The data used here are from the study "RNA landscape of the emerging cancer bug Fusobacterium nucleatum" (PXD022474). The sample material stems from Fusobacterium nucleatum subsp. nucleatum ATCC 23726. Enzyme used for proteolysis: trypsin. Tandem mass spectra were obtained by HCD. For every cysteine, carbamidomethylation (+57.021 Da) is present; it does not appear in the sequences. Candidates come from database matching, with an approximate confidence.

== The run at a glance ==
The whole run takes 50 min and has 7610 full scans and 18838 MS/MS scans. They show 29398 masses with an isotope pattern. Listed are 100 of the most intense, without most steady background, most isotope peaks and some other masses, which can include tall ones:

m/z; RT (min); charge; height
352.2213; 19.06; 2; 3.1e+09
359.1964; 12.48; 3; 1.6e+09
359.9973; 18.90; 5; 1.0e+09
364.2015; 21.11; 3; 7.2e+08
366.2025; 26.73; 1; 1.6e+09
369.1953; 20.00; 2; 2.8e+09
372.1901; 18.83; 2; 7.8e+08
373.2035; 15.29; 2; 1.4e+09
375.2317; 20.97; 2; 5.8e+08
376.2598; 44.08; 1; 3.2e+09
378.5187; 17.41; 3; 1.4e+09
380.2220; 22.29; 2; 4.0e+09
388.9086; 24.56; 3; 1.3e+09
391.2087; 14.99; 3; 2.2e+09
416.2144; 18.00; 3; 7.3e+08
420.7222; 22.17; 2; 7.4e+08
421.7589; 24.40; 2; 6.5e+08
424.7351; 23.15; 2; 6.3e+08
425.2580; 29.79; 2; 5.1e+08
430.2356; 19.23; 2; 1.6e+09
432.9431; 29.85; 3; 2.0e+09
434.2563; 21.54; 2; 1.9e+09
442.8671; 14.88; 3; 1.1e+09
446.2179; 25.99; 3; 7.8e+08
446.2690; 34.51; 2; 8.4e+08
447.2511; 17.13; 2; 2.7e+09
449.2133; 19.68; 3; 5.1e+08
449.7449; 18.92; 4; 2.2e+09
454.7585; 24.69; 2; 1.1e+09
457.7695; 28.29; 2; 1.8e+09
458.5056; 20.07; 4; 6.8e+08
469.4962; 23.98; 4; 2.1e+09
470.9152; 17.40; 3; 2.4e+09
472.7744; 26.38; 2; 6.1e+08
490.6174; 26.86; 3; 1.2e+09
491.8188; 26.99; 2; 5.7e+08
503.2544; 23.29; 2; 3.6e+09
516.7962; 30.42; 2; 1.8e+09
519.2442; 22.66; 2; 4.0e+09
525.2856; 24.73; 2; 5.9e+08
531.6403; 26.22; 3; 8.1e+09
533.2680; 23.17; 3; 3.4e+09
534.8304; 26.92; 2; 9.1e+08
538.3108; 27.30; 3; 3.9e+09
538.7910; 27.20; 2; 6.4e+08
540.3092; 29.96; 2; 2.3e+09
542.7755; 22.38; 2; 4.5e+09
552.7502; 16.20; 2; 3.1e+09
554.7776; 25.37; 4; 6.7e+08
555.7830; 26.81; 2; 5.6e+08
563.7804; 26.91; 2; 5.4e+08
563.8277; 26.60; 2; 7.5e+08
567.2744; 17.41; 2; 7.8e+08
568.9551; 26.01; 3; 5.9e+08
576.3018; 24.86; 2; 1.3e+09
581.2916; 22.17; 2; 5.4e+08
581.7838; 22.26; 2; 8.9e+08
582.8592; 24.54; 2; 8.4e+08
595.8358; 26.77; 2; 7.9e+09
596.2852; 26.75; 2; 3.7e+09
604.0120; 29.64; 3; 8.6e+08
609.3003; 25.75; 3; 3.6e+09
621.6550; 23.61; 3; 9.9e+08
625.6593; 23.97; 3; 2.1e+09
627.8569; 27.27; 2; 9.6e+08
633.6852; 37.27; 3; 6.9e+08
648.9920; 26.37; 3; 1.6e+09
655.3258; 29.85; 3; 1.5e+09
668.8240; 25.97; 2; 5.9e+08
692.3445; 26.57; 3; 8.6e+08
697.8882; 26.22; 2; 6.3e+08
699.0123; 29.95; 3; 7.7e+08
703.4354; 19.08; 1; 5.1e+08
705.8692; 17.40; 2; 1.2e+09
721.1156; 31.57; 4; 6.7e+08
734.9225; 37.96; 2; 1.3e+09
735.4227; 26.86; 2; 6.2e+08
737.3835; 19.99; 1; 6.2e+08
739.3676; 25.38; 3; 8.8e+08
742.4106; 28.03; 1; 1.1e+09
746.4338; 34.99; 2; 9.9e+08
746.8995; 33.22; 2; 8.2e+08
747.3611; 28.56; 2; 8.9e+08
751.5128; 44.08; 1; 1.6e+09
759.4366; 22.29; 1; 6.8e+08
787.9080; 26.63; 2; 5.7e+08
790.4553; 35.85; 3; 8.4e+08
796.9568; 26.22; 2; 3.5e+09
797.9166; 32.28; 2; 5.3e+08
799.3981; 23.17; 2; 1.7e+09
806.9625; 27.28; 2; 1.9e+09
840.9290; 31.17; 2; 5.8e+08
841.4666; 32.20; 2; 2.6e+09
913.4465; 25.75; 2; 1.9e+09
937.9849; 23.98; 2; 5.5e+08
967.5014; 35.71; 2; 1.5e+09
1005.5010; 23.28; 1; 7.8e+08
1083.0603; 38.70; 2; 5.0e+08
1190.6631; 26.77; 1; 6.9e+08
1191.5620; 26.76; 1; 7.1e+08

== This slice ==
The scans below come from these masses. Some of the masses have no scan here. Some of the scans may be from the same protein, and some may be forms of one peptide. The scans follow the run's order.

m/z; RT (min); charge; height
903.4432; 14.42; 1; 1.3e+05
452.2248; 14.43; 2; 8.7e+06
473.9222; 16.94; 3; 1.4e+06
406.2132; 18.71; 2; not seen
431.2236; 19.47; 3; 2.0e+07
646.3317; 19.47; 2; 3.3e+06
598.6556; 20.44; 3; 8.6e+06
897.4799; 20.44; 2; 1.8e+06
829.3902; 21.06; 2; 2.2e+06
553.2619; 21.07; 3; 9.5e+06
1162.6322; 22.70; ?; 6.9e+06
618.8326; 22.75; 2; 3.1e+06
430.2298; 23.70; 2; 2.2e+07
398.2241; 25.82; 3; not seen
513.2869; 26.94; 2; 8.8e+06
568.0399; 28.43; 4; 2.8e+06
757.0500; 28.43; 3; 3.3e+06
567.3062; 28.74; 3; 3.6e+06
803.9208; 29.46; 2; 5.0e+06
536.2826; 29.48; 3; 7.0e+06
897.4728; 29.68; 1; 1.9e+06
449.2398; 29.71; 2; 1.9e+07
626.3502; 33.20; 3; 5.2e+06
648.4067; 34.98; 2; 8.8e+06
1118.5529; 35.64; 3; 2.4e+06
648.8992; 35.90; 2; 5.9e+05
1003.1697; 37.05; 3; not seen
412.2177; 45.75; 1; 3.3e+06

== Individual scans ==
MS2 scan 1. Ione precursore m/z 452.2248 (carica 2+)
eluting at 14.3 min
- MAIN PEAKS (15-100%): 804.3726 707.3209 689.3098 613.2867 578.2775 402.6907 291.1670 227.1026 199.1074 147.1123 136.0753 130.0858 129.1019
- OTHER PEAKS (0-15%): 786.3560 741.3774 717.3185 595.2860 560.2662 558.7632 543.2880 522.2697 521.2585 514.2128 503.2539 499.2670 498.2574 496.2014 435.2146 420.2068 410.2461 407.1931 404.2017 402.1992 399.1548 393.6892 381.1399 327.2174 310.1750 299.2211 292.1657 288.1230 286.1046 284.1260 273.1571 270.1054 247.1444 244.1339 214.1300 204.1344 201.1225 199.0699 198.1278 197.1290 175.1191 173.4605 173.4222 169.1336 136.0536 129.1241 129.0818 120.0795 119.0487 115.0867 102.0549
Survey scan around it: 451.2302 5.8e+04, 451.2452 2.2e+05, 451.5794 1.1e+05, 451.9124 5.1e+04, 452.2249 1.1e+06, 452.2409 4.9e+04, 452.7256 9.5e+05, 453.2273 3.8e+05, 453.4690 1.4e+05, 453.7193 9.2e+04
Ions assigned: y1 +K = 147.1123, y2 +G = 204.1344, y3 +S = 291.1670, y4 +E = 420.2068, y5 +T = 521.2585, y6 +G = 578.2775, y7 +E = 707.3209, y8 +P = 804.3726, y8²⁺ = 402.6907, b2 +VP = 197.1290, b6 = 613.2867, y1-H2O = 129.1019, y1-NH3 = 130.0858, y3-H2O = 273.1571, y4-H2O = 402.1992, y5-H2O = 503.2539, y6-H2O = 560.2662, y7-H2O = 689.3098, y8-H2O = 786.3560, y8-H2O²⁺ = 393.6892, a2 = 169.1336, internal-PE-CO = 199.1074, internal-PE = 227.1026, internal-PEG = 284.1260, internal-PEGTE = 514.2128, E immonium = 102.0549
Peptide: VPEGTESGK (99%)
Source protein: Chaperone protein DnaJ (dnaJ, Q8RH03)

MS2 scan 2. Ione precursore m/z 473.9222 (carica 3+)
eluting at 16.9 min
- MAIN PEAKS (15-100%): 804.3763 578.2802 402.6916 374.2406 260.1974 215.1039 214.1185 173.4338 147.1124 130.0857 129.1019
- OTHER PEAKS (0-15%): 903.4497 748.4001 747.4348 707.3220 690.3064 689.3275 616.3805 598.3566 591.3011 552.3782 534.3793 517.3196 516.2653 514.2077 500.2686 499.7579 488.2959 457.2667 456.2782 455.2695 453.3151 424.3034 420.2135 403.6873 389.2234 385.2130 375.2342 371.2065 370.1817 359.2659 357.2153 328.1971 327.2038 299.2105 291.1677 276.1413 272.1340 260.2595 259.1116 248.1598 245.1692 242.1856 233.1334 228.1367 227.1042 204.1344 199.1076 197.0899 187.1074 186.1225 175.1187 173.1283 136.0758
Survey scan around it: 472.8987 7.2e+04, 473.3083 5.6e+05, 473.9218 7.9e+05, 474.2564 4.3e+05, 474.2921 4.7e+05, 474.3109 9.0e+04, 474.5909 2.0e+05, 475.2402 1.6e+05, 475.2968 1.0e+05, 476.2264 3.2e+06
Against scan 1, the neutral mass is about 516.31 Da heavier. Recurring here: that scan's y1, y2, y3, y4, y6, y7, y8 and y8²⁺.
Ions assigned: y1 +K = 147.1124, y2 +G = 204.1344, y3 +S = 291.1677, y4 +E = 420.2135, y6 +GT = 578.2802, y7 +E = 707.3220, y8 +P = 804.3763, y8²⁺ = 402.6916, y9 +V = 903.4497, y10²⁺ +K = 516.2653, b2 +KM(ox) = 276.1413, b3 +I = 389.2234, b4 +K = 517.3196, b5 +V = 616.3805, y1-H2O = 129.1019, y1-NH3 = 130.0857, y2-H2O = 186.1225, y2-NH3 = 187.1074, y7-NH3 = 690.3064, b2-NH3 = 259.1116, b3-H2O = 371.2065
Peptide: KM(ox)IKVPEGTESGK (99%)
Source protein: Chaperone protein DnaJ (dnaJ, Q8RH03)

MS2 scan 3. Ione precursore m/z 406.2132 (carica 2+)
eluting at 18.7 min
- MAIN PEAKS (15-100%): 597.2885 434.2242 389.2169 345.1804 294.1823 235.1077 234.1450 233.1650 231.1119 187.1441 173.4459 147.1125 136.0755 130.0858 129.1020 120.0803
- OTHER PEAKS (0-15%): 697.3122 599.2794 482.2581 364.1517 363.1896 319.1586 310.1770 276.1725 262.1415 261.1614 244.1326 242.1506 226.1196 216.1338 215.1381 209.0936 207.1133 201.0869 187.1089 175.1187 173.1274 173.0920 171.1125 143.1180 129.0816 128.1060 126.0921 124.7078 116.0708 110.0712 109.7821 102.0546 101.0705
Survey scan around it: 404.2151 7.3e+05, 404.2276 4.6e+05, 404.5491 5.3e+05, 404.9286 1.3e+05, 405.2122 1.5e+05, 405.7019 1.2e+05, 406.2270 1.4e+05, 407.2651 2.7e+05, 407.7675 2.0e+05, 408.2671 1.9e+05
Ions assigned: y1 +K = 147.1125, y2 +S = 234.1450, y3 +E = 363.1896, y4 +A = 434.2242, y5 +Y = 597.2885, b2 +TL = 215.1381, y1-H2O = 129.1020, y1-NH3 = 130.0858, y2-H2O = 216.1338, y3-H2O = 345.1804, a2 = 187.1441, internal-AE-CO = 173.0920, internal-AE = 201.0869, internal-YA-CO = 207.1133, internal-YA = 235.1077, internal-YAE = 364.1517, E immonium = 102.0546, Y immonium = 136.0755
Peptide: TLYAESK (99%)
Source protein: Glycine--tRNA ligase beta subunit (glyS, Q8RH44)

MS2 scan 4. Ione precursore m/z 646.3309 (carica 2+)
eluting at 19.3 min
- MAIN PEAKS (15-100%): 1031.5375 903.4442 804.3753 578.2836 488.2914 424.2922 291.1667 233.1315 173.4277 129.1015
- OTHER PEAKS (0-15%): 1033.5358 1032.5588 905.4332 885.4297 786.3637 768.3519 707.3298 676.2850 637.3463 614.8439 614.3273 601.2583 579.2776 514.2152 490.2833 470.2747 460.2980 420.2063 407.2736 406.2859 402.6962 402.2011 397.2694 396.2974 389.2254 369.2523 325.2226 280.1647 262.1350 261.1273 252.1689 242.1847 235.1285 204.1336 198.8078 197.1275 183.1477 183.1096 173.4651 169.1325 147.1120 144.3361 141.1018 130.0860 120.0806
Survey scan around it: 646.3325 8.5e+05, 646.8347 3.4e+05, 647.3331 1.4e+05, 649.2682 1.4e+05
Relative to scan 2, the neutral mass is about 128.10 Da lighter. Recurring here: scan 2's y2, y3, y4, y6, y7, y8, y8²⁺ and y9. Shifted by that mass: that scan's b3 to 261.1273 (b2 here), b4 to 389.2254 (b3 here), b5 to 488.2914 (b4 here).
Ions assigned: y1 +K = 147.1120, y2 +G = 204.1336, y3 +S = 291.1667, y4 +E = 420.2063, y6 +GT = 578.2836, y7 +E = 707.3298, y8 +P = 804.3753, y8²⁺ = 402.6962, y9 +V = 903.4442, y10 +K = 1031.5375, b2 +M(ox)I = 261.1273, b3 +K = 389.2254, b4 +V = 488.2914, y1-H2O = 129.1015, y1-NH3 = 130.0860, y4-H2O = 402.2011, y8-H2O = 786.3637, y9-H2O = 885.4297, b2-CH4SO = 197.1275, b3-CH4SO = 325.2226, b4-CH4SO = 424.2922, b4-H2O = 470.2747, a2 = 233.1315, a4 = 460.2980, internal-IK = 242.1847, internal-PEGTE = 514.2152
Peptide: M(ox)IKVPEGTESGK (99%)
Source protein: Chaperone protein DnaJ (dnaJ, Q8RH03)

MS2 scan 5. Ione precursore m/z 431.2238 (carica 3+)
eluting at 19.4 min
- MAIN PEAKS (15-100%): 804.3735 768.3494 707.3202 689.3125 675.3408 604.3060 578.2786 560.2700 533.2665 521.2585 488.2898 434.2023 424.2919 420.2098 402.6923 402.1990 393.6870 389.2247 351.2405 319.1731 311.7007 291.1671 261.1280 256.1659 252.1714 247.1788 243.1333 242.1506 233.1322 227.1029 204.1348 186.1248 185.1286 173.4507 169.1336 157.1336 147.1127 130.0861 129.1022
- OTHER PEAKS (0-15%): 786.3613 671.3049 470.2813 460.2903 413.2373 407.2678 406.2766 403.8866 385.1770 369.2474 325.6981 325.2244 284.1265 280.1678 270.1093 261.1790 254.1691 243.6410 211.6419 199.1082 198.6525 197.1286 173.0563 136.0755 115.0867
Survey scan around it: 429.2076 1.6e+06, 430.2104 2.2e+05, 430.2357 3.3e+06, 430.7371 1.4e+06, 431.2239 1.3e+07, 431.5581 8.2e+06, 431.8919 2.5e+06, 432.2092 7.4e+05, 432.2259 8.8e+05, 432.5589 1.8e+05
The same neutral mass as scan 4, in a different charge state and at about the same time. Shared peaks include scan 4's y1, y2, y3, y4, y6, y7, y8 and y8²⁺.
Ions assigned: y1 +K = 147.1127, y2 +G = 204.1348, y3 +S = 291.1671, y4 +E = 420.2098, y5 +T = 521.2585, y6 +G = 578.2786, y7 +E = 707.3202, y8 +P = 804.3735, y8²⁺ = 402.6923, b2 +M(ox)I = 261.1280, b3 +K = 389.2247, b4 +V = 488.2898, y1-H2O = 129.1022, y1-NH3 = 130.0861, y2-H2O = 186.1248, y4-H2O = 402.1990, y6-H2O = 560.2700, y7-H2O = 689.3125, y8-H2O = 786.3613, y8-H2O²⁺ = 393.6870, b2-CH4SO = 197.1286, b3-CH4SO = 325.2244, b4-CH4SO = 424.2919, b4-H2O = 470.2813, a2 = 233.1322, internal-PE-CO = 199.1082, internal-PE = 227.1029, internal-PEG = 284.1265
Peptide: M(ox)IKVPEGTESGK (99%)
Source protein: Chaperone protein DnaJ (dnaJ, Q8RH03)
Probably mixed in: AIAAVDSGR (2+), giving b2 = 185.1286, b3 = 256.1659, y3 = 319.1731, y4 = 434.2023, y5 = 533.2665, y6 = 604.3060, y7 = 675.3408

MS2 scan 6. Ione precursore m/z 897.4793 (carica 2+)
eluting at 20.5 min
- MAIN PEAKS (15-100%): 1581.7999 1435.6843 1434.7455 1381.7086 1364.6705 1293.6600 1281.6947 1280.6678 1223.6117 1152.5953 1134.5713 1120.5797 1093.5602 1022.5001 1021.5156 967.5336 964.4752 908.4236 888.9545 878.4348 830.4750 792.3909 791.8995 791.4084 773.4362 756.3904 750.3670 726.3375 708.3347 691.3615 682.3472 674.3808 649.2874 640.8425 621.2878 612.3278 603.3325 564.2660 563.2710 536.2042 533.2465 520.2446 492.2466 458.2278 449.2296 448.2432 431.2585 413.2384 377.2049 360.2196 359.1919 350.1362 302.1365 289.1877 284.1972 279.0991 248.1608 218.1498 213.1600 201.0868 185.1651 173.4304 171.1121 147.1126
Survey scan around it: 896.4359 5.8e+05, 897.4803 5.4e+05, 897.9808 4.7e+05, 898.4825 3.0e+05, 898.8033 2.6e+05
Ions assigned: y1 +K = 147.1126, y2 +A = 218.1498, y3 +A = 289.1877, y4 +A = 360.2196, y5 +A = 431.2585, y8 +ATA = 674.3808, y9 +V = 773.4362, y10 +G = 830.4750, y11 +H = 967.5336, y13 +GQ = 1152.5953, y14²⁺ +A = 612.3278, y15 +G = 1280.6678, y15²⁺ = 640.8425, y16 +T = 1381.7086, y16²⁺ = 691.3615, y18 +AE = 1581.7999, y18²⁺ = 791.4084, b2 +VI = 213.1600, b3 +A = 284.1972, b4 +E = 413.2384, b10 = 964.4752, b11 +G = 1021.5156, b12 +V = 1120.5797, b15²⁺ +ATA = 682.3472, b16 +A = 1434.7455, y14-H2O²⁺ = 603.3325, y16-NH3 = 1364.6705, a2 = 185.1651, p-NH3²⁺ = 888.9545, internal-VA = 171.1121, internal-AE = 201.0868, internal-AET = 302.1365
Peptide: VIAETGAGQHGVATAAAAAK (99%)
Source protein: Tryptophan synthase beta chain (trpB, D5R9Y6)

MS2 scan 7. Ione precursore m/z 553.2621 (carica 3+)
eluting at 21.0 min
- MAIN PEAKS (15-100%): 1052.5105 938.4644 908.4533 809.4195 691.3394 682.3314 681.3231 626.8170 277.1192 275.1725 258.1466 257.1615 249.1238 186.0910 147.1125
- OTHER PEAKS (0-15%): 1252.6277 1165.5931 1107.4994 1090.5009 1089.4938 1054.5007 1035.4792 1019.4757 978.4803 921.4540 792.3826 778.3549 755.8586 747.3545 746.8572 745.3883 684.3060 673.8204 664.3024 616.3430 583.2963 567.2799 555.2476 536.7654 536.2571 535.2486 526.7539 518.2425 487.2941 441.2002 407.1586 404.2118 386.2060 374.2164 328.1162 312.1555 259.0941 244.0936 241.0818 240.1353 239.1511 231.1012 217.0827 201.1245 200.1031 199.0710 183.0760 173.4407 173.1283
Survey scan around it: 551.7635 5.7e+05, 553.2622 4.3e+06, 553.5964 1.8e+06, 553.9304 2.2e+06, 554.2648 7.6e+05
Ions assigned: y1 +K = 147.1125, y2 +Q = 275.1725, y3 +E = 404.2118, y4 +Y = 567.2799, y5 +N = 681.3231, y6 +K = 809.4195, y7 +E = 938.4644, y8 +N = 1052.5105, y8²⁺ = 526.7539, y9 +L = 1165.5931, y9²⁺ = 583.2963, y10 +S = 1252.6277, y10²⁺ = 626.8170, y11²⁺ +E = 691.3394, y12²⁺ +E = 755.8586, b2 +FE = 277.1192, y2-H2O = 257.1615, y2-NH3 = 258.1466, y3-H2O = 386.2060, y5-NH3 = 664.3024, y6-NH3 = 792.3826, y8-NH3 = 1035.4792, y8-NH3²⁺ = 518.2425, y11-H2O²⁺ = 682.3314, y12-H2O²⁺ = 746.8572, y12-NH3²⁺ = 747.3545, a2 = 249.1238, internal-SL-CO = 173.1283, internal-ES-H2O = 199.0710, internal-SL = 201.1245, internal-ES = 217.0827, internal-EE-H2O = 241.0818, internal-NE = 244.0936, internal-EE = 259.0941, internal-NYE = 407.1586
Peptide: FEESLNEKNYEQK (99%)
Source protein: Chaperone protein DnaJ (dnaJ, Q8RH03)

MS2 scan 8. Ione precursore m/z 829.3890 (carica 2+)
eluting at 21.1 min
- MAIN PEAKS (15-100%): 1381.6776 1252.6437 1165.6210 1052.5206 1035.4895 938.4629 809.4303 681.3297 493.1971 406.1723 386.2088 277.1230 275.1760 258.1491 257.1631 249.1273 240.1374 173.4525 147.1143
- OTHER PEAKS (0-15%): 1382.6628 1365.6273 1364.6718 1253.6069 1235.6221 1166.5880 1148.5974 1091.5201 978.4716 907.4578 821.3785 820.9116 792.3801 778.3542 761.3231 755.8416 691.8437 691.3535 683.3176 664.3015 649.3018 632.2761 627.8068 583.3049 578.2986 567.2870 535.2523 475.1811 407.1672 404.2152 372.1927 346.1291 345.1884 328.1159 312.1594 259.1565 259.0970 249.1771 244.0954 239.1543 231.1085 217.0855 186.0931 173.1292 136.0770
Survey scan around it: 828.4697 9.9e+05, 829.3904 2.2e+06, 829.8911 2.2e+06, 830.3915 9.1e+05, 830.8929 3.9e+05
Same neutral mass as scan 7, at another charge and at about the same time. The peaks in common include scan 7's y4, y5, y6, y7, y8, y9²⁺, y10 and y11²⁺.
Ions assigned: y1 +K = 147.1143, y2 +Q = 275.1760, y3 +E = 404.2152, y4 +Y = 567.2870, y5 +N = 681.3297, y6 +K = 809.4303, y7 +E = 938.4629, y8 +N = 1052.5206, y9 +L = 1165.6210, y9²⁺ = 583.3049, y10 +S = 1252.6437, y11 +E = 1381.6776, y11²⁺ = 691.3535, b2 +FE = 277.1230, b3 +E = 406.1723, b4 +S = 493.1971, b9 = 1091.5201, b10²⁺ +Y = 627.8068, y2-H2O = 257.1631, y2-NH3 = 258.1491, y3-H2O = 386.2088, y5-NH3 = 664.3015, y8-NH3 = 1035.4895, y9-NH3 = 1148.5974, y10-NH3 = 1235.6221, y11-NH3 = 1364.6718, b4-H2O = 475.1811, b11-H2O = 1365.6273, b11-H2O²⁺ = 683.3176, a2 = 249.1273, internal-ES = 217.0855, internal-NE = 244.0954, internal-EE = 259.0970, internal-EES-H2O = 328.1159, internal-EES = 346.1291, internal-NEK = 372.1927, Y immonium = 136.0770
Peptide: FEESLNEKNYEQK (99%)
Source protein: Chaperone protein DnaJ (dnaJ, Q8RH03)

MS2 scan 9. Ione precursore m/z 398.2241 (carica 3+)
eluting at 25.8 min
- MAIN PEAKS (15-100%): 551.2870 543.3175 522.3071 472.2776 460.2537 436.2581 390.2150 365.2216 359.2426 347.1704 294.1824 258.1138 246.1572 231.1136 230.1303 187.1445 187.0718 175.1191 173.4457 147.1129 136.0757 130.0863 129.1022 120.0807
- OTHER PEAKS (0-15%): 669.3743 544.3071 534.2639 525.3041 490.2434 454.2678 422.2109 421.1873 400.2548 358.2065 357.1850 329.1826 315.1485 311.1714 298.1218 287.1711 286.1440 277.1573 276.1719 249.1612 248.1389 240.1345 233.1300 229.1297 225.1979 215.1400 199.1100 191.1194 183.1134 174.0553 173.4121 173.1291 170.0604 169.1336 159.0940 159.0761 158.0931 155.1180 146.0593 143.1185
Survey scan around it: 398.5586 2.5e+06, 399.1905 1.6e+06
Ions assigned: y1 +K = 147.1129, y2 +F = 294.1824, y3 +A = 365.2216, y3²⁺ = 183.1134, y4 +A = 436.2581, y5 +D = 551.2870, b2 +TL = 215.1400, b4 +KE = 472.2776, b5 +A = 543.3175, y1-H2O = 129.1022, y1-NH3 = 130.0863, y2-H2O = 276.1719, y2-NH3 = 277.1573, y5-NH3 = 534.2639, b4-H2O = 454.2678, b5-H2O = 525.3041, a2 = 187.1445, internal-KEA-H2O = 311.1714, internal-KEA = 329.1826, F immonium = 120.0807
Peptide: TLKEAVDAAFK (99%)
Source protein: Tryptophan synthase beta chain (trpB, D5R9Y6)

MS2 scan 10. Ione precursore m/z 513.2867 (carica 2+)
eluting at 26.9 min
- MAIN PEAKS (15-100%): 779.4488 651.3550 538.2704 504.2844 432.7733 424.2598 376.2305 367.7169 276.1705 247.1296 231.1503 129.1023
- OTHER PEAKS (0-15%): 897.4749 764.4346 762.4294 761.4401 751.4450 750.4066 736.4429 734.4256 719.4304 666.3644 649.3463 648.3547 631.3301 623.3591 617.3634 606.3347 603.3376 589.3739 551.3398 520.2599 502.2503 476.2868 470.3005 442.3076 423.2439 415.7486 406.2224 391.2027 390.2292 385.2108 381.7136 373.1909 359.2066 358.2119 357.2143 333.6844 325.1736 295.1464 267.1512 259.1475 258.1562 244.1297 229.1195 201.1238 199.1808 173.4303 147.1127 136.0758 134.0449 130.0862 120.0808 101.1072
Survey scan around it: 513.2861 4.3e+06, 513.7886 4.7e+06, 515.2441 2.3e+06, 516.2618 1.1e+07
Ions assigned: y1 +D = 134.0449, y2 +I = 247.1296, y5 +KDI = 603.3376, y6 +F = 750.4066, y7 +F = 897.4749, b2 +KF = 276.1705, b3 +F = 423.2439, b4 +K = 551.3398, b5 +D = 666.3644, b5²⁺ = 333.6844, b6 +I = 779.4488, b6²⁺ = 390.2292, y2-H2O = 229.1195, b2-H2O = 258.1562, b2-NH3 = 259.1475, b5-H2O = 648.3547, b5-NH3 = 649.3463, b5-NH3²⁺ = 325.1736, b6-H2O = 761.4401, b6-NH3 = 762.4294, b6-NH3²⁺ = 381.7136, a1 = 101.1072, p-H2O²⁺ = 504.2844, internal-KDI = 357.2143, internal-FKD = 391.2027, internal-KDII = 470.3005, internal-FFKD = 538.2704, F immonium = 120.0808
Peptide: KFFKDIID (99%)
Source protein: Chaperone protein DnaJ (dnaJ, Q8RH03)

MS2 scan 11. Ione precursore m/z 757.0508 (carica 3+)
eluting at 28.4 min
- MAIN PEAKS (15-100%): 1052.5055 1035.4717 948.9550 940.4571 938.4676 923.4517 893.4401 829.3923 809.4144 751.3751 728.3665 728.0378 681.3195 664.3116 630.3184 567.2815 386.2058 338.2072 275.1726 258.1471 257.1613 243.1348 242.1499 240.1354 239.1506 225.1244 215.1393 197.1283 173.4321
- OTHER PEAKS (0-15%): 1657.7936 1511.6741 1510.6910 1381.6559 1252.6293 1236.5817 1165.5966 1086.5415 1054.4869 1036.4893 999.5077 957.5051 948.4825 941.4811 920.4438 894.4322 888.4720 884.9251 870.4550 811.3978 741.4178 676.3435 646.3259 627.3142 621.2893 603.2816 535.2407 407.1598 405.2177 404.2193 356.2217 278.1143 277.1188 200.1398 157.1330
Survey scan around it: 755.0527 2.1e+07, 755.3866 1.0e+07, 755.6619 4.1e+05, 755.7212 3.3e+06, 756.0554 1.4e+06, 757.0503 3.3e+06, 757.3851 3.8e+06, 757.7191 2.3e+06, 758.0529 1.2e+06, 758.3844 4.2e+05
Relative to scan 7, the neutral mass is about 611.37 Da heavier. Recurring here: that scan's y3, y4, y5, y6, y7, y8, y9 and y10. Shifted by that mass: that scan's b2 to 888.4720 (b7 here).
Ions assigned: y2 +QK = 275.1726, y3 +E = 404.2193, y4 +Y = 567.2815, y5 +N = 681.3195, y6 +K = 809.4144, y6²⁺ = 405.2177, y7 +E = 938.4676, y8 +N = 1052.5055, y9 +L = 1165.5966, y10 +S = 1252.6293, y11 +E = 1381.6559, y12 +E = 1510.6910, y13 +F = 1657.7936, y13²⁺ = 829.3923, y14²⁺ +K = 893.4401, y16³⁺ +LQ = 676.3435, b2 +EL = 243.1348, b3 +L = 356.2217, b7 = 888.4720, y2-H2O = 257.1613, y2-NH3 = 258.1471, y3-H2O = 386.2058, y7-H2O = 920.4438, y8-NH3 = 1035.4717, y14-NH3²⁺ = 884.9251, y15-NH3²⁺ = 948.9550, b2-H2O = 225.1244, b3-H2O = 338.2072, b6-H2O = 741.4178, b7-H2O = 870.4550, b8-H2O = 999.5077, b9-H2O = 1086.5415, a2 = 215.1393, p-NH3³⁺ = 751.3751, internal-LQ = 242.1499, internal-FE = 277.1188, internal-NY = 278.1143, internal-NYE = 407.1598
Peptide: ELLQKFEESLNEKNYEQK (99%)
Source protein: Chaperone protein DnaJ (dnaJ, Q8RH03)

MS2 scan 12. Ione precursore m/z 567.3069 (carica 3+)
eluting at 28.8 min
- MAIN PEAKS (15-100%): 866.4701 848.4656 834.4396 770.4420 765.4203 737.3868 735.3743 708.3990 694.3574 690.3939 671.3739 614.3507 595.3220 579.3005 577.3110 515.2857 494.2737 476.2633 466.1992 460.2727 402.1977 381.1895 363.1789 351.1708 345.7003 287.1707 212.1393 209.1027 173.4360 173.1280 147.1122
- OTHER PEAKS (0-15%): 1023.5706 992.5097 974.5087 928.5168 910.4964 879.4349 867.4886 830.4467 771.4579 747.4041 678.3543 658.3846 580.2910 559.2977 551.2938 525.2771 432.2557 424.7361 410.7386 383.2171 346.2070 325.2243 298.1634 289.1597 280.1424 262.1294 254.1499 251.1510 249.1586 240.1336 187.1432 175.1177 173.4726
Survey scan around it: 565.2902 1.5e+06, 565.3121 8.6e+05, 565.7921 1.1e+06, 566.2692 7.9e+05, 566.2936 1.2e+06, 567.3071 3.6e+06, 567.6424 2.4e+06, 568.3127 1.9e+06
Ions assigned: y1 +K = 147.1122, y3 +GM(ox) = 351.1708, y4 +D = 466.1992, y6 +VL = 678.3543, y7 +G = 735.3743, y8 +V = 834.4396, y10 +GT = 992.5097, b2 +HA = 209.1027, b3 +A = 280.1424, b4 +T = 381.1895, b5 +L = 494.2737, b6 +T = 595.3220, b6²⁺ = 298.1634, b7 +L = 708.3990, b8 +G = 765.4203, b8²⁺ = 383.2171, b9 +T = 866.4701, y3-CH4SO = 287.1707, y4-CH4SO = 402.1977, y5-CH4SO = 515.2857, y6-CH4SO = 614.3507, y7-CH4SO = 671.3739, y8-CH4SO = 770.4420, y10-CH4SO = 928.5168, y10-H2O = 974.5087, b3-H2O = 262.1294, b4-H2O = 363.1789, b5-H2O = 476.2633, b6-H2O = 577.3110, b6-H2O²⁺ = 289.1597, b7-H2O = 690.3939, b7-H2O²⁺ = 345.7003, b8-H2O = 747.4041, b9-H2O = 848.4656, b9-H2O²⁺ = 424.7361
Peptide: HAATLTLGTVGVLDGM(ox)K (50%); or HAATLTLGTVGVIDGM(ox)K (50%)
I/L variants: identical fragment masses.
Source protein: Tryptophan synthase beta chain (trpB, D5R9Y6)

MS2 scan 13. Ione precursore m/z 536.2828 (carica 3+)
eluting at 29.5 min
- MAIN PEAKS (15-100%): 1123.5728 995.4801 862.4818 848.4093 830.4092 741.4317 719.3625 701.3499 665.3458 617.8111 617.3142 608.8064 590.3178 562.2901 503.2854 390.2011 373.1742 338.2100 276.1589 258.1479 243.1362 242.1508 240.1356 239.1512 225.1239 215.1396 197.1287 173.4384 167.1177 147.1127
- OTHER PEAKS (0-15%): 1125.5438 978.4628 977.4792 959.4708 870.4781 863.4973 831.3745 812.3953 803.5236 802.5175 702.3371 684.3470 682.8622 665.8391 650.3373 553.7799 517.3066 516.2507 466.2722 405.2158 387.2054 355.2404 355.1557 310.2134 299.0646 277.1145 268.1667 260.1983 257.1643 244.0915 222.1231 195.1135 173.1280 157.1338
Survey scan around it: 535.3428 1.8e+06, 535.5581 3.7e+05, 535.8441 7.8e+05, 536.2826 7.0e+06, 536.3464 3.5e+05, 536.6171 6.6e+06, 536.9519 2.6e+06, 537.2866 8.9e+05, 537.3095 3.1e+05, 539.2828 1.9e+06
Against scan 11, this peptide measures about 662.30 Da lighter. Recurring here: scan 11's b2. Shifted by that mass: scan 11's y6 to 147.1127 (y1 here), y7 to 276.1589 (y2 here), y8 to 390.2011 (y3 here), y9 to 503.2854 (y4 here), y10 to 590.3178 (y5 here).
Ions assigned: y1 +K = 147.1127, y2 +E = 276.1589, y3 +N = 390.2011, y4 +L = 503.2854, y5 +S = 590.3178, y6 +E = 719.3625, y7 +E = 848.4093, y8 +F = 995.4801, y9 +K = 1123.5728, y9²⁺ = 562.2901, y11²⁺ +LQ = 682.8622, b2 +EL = 243.1362, y2-H2O = 258.1479, y3-NH3 = 373.1742, y6-H2O = 701.3499, y6-NH3 = 702.3371, y7-NH3 = 831.3745, y8-H2O = 977.4792, y8-NH3 = 978.4628, y9-NH3²⁺ = 553.7799, y10-H2O²⁺ = 617.3142, y10-NH3²⁺ = 617.8111, b2-H2O = 225.1239, b3-H2O = 338.2100, b4-H2O = 466.2722, b6-H2O = 741.4317, b7-H2O = 870.4781, a2 = 215.1396, internal-LQ = 242.1508, internal-QK = 257.1643, internal-KFE-H2O = 387.2054, internal-KFE = 405.2158
Peptide: ELLQKFEESLNEK (99%)
Source protein: Chaperone protein DnaJ (dnaJ, Q8RH03)

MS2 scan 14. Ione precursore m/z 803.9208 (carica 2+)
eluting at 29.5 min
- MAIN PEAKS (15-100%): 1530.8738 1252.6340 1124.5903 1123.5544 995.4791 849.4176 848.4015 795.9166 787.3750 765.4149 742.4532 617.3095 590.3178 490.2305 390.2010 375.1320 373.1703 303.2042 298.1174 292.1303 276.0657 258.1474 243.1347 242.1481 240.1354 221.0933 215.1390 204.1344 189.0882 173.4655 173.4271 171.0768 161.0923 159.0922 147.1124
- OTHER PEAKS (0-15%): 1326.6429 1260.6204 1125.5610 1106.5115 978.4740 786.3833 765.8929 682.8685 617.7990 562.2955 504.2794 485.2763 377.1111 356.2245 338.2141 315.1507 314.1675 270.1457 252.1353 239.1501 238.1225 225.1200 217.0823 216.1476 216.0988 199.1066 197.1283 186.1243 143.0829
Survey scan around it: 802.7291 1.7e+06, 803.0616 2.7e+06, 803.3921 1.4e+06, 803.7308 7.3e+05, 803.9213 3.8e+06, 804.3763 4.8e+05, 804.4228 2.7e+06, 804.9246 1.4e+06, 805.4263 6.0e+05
The same neutral mass as scan 13, in a different charge state and at about the same time. Shared peaks include that scan's y1, y3, y5, y7, y8, y9, y9²⁺ and y11²⁺.
Ions assigned: y1 +K = 147.1124, y3 +NE = 390.2010, y5 +SL = 590.3178, y7 +EE = 848.4015, y8 +F = 995.4791, y9 +K = 1123.5544, y9²⁺ = 562.2955, y11²⁺ +LQ = 682.8685, b2 +EL = 243.1347, b3 +L = 356.2245, y2-H2O = 258.1474, y3-NH3 = 373.1703, y4-H2O = 485.2763, y10-H2O²⁺ = 617.3095, y10-NH3²⁺ = 617.7990, b2-H2O = 225.1200, b3-H2O = 338.2141, a2 = 215.1390
Peptide: ELLQKFEESLNEK (99%)
Source protein: Chaperone protein DnaJ (dnaJ, Q8RH03)

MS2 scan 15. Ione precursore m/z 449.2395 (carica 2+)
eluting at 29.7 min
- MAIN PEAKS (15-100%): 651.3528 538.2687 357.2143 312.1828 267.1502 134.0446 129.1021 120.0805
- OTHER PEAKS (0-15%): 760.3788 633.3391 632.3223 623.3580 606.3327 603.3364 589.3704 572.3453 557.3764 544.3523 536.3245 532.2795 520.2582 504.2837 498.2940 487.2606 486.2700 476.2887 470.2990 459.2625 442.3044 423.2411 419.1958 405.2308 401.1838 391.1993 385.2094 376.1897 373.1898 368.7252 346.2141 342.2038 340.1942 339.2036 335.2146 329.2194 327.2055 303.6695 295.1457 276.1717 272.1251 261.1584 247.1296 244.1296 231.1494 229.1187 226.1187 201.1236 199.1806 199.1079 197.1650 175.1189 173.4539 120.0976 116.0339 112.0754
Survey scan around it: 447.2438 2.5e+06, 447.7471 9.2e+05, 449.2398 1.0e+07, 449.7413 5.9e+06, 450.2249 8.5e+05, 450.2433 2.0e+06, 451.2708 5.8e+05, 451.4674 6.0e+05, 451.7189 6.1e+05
Compared with scan 10, this peptide measures about 128.09 Da lighter. Shared peaks include that scan's y1, y2 and y5. Shifted by that mass: that scan's b3 to 295.1457 (b2 here), b4 to 423.2411 (b3 here), b5 to 538.2687 (b4 here), b6 to 651.3528 (b5 here).
Ions assigned: y1 +D = 134.0446, y2 +I = 247.1296, y5 +KDI = 603.3364, b2 +FF = 295.1457, b3 +K = 423.2411, b4 +D = 538.2687, b5 +I = 651.3528, y1-H2O = 116.0339, y2-H2O = 229.1187, y3-H2O = 342.2038, b3-H2O = 405.2308, b4-H2O = 520.2582, b5-H2O = 633.3391, a2 = 267.1502, a5 = 623.3580, internal-KD = 244.1296, internal-FK = 276.1717, internal-KDI = 357.2143, internal-FKD = 391.1993, internal-KDII = 470.2990, internal-FKDI = 504.2837, F immonium = 120.0805
Peptide: FFKDIID (98%)
Source protein: Chaperone protein DnaJ (dnaJ, Q8RH03)

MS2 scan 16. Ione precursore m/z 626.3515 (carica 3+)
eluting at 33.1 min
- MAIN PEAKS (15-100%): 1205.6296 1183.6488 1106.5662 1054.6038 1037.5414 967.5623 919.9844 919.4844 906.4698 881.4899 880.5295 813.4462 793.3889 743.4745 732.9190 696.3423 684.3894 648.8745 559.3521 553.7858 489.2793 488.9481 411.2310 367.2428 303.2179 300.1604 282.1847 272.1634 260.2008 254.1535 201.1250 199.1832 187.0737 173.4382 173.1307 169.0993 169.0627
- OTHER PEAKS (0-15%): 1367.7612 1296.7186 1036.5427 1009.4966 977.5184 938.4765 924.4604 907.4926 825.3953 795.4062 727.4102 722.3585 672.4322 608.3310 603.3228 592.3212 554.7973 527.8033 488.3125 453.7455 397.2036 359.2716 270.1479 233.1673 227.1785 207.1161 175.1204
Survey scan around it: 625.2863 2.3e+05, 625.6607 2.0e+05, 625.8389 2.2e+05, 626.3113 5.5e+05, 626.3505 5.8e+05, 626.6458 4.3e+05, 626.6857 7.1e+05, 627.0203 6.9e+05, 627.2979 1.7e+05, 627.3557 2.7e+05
Ions assigned: y2 +IK = 260.2008, y3 +V = 359.2716, y4 +E = 488.3125, y5 +A = 559.3521, y6 +L = 672.4322, y7 +A = 743.4745, y8 +H = 880.5295, y9 +S = 967.5623, y10 +S = 1054.6038, y10²⁺ = 527.8033, y11 +E = 1183.6488, y11²⁺ = 592.3212, y12 +I = 1296.7186, y12²⁺ = 648.8745, y13 +A = 1367.7612, y13²⁺ = 684.3894, y14²⁺ +P = 732.9190, b2 +EG = 187.0737, b3 +I = 300.1604, b12 = 1205.6296, b12²⁺ = 603.3228, b2-H2O = 169.0627, a3 = 272.1634, internal-PA = 169.0993, internal-II-CO = 199.1832, internal-II = 227.1785, internal-IPA = 282.1847, internal-PAIE = 411.2310
Peptide: EGIIPAIESSHALAEVIK (99%)
Source protein: Tryptophan synthase beta chain (trpB, D5R9Y6)

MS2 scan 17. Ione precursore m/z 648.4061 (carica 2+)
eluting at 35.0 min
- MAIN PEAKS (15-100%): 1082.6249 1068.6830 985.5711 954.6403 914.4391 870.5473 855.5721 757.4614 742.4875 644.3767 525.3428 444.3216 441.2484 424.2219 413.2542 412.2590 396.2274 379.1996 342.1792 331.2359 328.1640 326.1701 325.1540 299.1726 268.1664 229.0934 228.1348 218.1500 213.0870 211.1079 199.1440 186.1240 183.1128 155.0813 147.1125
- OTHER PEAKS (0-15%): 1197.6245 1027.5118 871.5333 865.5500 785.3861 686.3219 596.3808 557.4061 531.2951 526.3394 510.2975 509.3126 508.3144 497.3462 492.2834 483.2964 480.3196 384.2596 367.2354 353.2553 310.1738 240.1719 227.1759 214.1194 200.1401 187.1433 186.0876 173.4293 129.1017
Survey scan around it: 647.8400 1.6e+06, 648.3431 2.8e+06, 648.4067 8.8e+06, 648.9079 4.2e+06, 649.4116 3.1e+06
Ions assigned: y1 +K = 147.1125, y2 +A = 218.1500, y3 +L = 331.2359, y4 +L = 444.3216, y5 +I = 557.4061, y7 +GQ = 742.4875, y8 +I = 855.5721, y9 +V = 954.6403, y10 +N = 1068.6830, b2 +LN = 228.1348, b3 +N = 342.1792, b4 +V = 441.2484, y1-H2O = 129.1017, b2-NH3 = 211.1079, b3-NH3 = 325.1540, b4-NH3 = 424.2219, a2 = 200.1401, a4 = 413.2542, internal-GQ = 186.0876, internal-NV-CO = 186.1240, internal-NV = 214.1194, internal-IL = 227.1759, internal-NN = 229.0934, internal-IGQ = 299.1726, internal-NNV = 328.1640, internal-IGQI = 412.2590
Peptide: LNNVIGQILLAK (99%)
Source protein: Tryptophan synthase beta chain (trpB, D5R9Y6)

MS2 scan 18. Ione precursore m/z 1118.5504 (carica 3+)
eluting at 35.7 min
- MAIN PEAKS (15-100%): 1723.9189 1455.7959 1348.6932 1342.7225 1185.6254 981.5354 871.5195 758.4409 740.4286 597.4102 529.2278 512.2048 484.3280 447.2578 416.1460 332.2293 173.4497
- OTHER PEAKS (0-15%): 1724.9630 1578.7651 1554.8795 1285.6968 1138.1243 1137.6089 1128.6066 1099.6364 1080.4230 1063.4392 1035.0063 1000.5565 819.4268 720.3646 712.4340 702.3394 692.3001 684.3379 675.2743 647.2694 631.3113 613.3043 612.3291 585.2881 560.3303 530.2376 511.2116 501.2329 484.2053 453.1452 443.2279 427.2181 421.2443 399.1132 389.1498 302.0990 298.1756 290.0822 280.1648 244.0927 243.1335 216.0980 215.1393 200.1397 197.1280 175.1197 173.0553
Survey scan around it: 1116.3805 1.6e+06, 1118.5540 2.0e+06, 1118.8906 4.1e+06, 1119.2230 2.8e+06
Ions assigned: y3 +GKK = 332.2293, y4 +N(deam) = 447.2578, y5 +L = 560.3303, y7 +PT = 758.4409, y8 +I = 871.5195, y9 +E = 1000.5565, y10 +V = 1099.6364, y12 +GE = 1285.6968, y13 +G = 1342.7225, y14 +L = 1455.7959, y15 +V = 1554.8795, y22²⁺ = 1137.6089, b2 +DG = 173.0553, b3 +E = 302.0990, b4 +N = 416.1460, b5 +L = 529.2278, b6 +Y = 692.3001, b9 +CEV = 1080.4230, y7-H2O = 740.4286, y22-H2O²⁺ = 1128.6066, b4-NH3 = 399.1132, b5-H2O = 511.2116, b5-NH3 = 512.2048, b6-NH3 = 675.2743, a5 = 501.2329, internal-VP = 197.1280, internal-TL = 215.1393, internal-EN-CO = 216.0980, internal-EI = 243.1335, internal-EN = 244.0927, internal-PIS-H2O = 280.1648, internal-CE = 290.0822, internal-PIS = 298.1756, internal-CEV = 389.1498, internal-PTLN(deam) = 427.2181, internal-YCE = 453.1452
Peptide: DGENLYCEVPISYSTAVLGGEVEIPTLN(deam)GKK (98%)
Source protein: Chaperone protein DnaJ (dnaJ, Q8RH03)

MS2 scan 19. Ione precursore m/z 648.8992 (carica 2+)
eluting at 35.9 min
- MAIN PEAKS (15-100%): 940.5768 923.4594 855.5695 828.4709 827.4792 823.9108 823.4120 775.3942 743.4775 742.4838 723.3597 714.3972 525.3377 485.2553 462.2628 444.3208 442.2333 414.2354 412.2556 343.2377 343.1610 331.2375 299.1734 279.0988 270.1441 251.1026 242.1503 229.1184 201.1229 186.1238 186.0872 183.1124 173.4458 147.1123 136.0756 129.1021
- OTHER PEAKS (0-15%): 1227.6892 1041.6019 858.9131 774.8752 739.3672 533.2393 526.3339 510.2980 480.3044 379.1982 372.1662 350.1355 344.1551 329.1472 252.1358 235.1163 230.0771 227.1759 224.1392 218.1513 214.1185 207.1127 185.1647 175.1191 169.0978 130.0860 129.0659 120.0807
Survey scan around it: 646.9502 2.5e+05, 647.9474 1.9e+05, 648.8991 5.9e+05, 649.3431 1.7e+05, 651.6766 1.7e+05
Against scan 17, this peptide measures about 0.99 Da heavier. Recurring here: scan 17's y1, y2, y3, y4, y7 and y8. Shifted by that mass: that scan's b2 to 229.1184, b3 to 343.1610, b4 to 442.2333.
Ions assigned: y1 +K = 147.1123, y2 +A = 218.1513, y3 +L = 331.2375, y4 +L = 444.3208, y6²⁺ +QI = 343.2377, y7 +G = 742.4838, y8 +I = 855.5695, b2 +LN(deam) = 229.1184, b3 +N = 343.1610, b4 +V = 442.2333, y1-H2O = 129.1021, y1-NH3 = 130.0860, y10-NH3²⁺ = 526.3339, b7-NH3 = 723.3597, a2 = 201.1229, a4 = 414.2354, internal-IGQ = 299.1734, internal-N(deam)NV = 329.1472, internal-IGQI = 412.2556
Peptide: LN(deam)NVIGQILLAK (98%)
Source protein: Tryptophan synthase beta chain (trpB, D5R9Y6)

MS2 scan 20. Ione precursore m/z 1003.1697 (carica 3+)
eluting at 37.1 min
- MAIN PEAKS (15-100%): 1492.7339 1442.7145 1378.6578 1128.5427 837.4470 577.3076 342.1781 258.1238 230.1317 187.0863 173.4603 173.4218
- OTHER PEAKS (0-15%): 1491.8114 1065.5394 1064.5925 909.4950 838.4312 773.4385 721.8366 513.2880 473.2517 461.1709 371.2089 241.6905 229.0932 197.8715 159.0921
Ions assigned: y5 = 577.3076, y10 = 1128.5427, y14 = 1442.7145, b2 +AW = 258.1238, b3 +I = 371.2089, a2 = 230.1317, internal-INN = 342.1781, W immonium = 159.0921
Peptide: AWINNINDTFYVLGSAVGPHPYPSM(ox)VK via the M+1 peak (50%); or AWINNIDDTFYVLGSAVGPHPYPSM(ox)VK (5%)
More than one peptide fits the precursor and some of the fragments.
Source protein: a variant or close relative of Tryptophan synthase beta chain (trpB, D5R9Y6), if the peptide is right

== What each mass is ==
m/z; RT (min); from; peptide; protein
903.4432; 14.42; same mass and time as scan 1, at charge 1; VPEGTESGK; dnaJ
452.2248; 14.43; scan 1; VPEGTESGK; dnaJ
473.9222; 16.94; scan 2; KM(ox)IKVPEGTESGK; dnaJ
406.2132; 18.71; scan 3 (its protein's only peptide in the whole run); TLYAESK; glyS (rests on one peptide)
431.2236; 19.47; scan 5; M(ox)IKVPEGTESGK; dnaJ
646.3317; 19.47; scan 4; M(ox)IKVPEGTESGK; dnaJ
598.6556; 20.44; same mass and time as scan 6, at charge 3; VIAETGAGQHGVATAAAAAK; trpB
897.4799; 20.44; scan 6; VIAETGAGQHGVATAAAAAK; trpB
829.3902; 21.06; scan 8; FEESLNEKNYEQK; dnaJ
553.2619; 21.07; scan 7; FEESLNEKNYEQK; dnaJ
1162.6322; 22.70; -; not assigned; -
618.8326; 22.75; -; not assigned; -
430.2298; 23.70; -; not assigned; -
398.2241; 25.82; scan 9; TLKEAVDAAFK; trpB
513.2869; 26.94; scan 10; KFFKDIID; dnaJ
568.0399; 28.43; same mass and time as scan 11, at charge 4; ELLQKFEESLNEKNYEQK; dnaJ
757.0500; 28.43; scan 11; ELLQKFEESLNEKNYEQK; dnaJ
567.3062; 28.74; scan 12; HAATLTLGTVGVLDGM(ox)K (I or L uncertain); trpB
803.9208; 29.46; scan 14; ELLQKFEESLNEK; dnaJ
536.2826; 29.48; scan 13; ELLQKFEESLNEK; dnaJ
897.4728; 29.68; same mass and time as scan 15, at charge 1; FFKDIID; dnaJ
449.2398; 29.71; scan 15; FFKDIID; dnaJ
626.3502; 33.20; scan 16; EGIIPAIESSHALAEVIK; trpB
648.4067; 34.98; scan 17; LNNVIGQILLAK; trpB
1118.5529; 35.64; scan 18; DGENLYCEVPISYSTAVLGGEVEIPTLN(deam)GKK; dnaJ
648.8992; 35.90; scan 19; LN(deam)NVIGQILLAK; trpB
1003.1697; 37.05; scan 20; AWINNINDTFYVLGSAVGPHPYPSM(ox)VK via the M+1 peak (uncertain); a variant or close relative of trpB, if the peptide is right
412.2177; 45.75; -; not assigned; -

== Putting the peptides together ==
- Scans 1, 2, 4, 5, 7, 8, 10, 11, 13, 14, 15 and 18: 9 peptides of Chaperone protein DnaJ (dnaJ, Q8RH03). These scans cover residues 279-321, 359-376 and 385-392 of its 392 residues.
- Scans 6, 9, 12, 16, 17 and 19: 5 peptides of Tryptophan synthase beta chain (trpB, D5R9Y6). These scans cover residues 113-124, 131-150, 190-200, 292-308 and 368-385 of its 419 residues. Scan 20 may belong here too.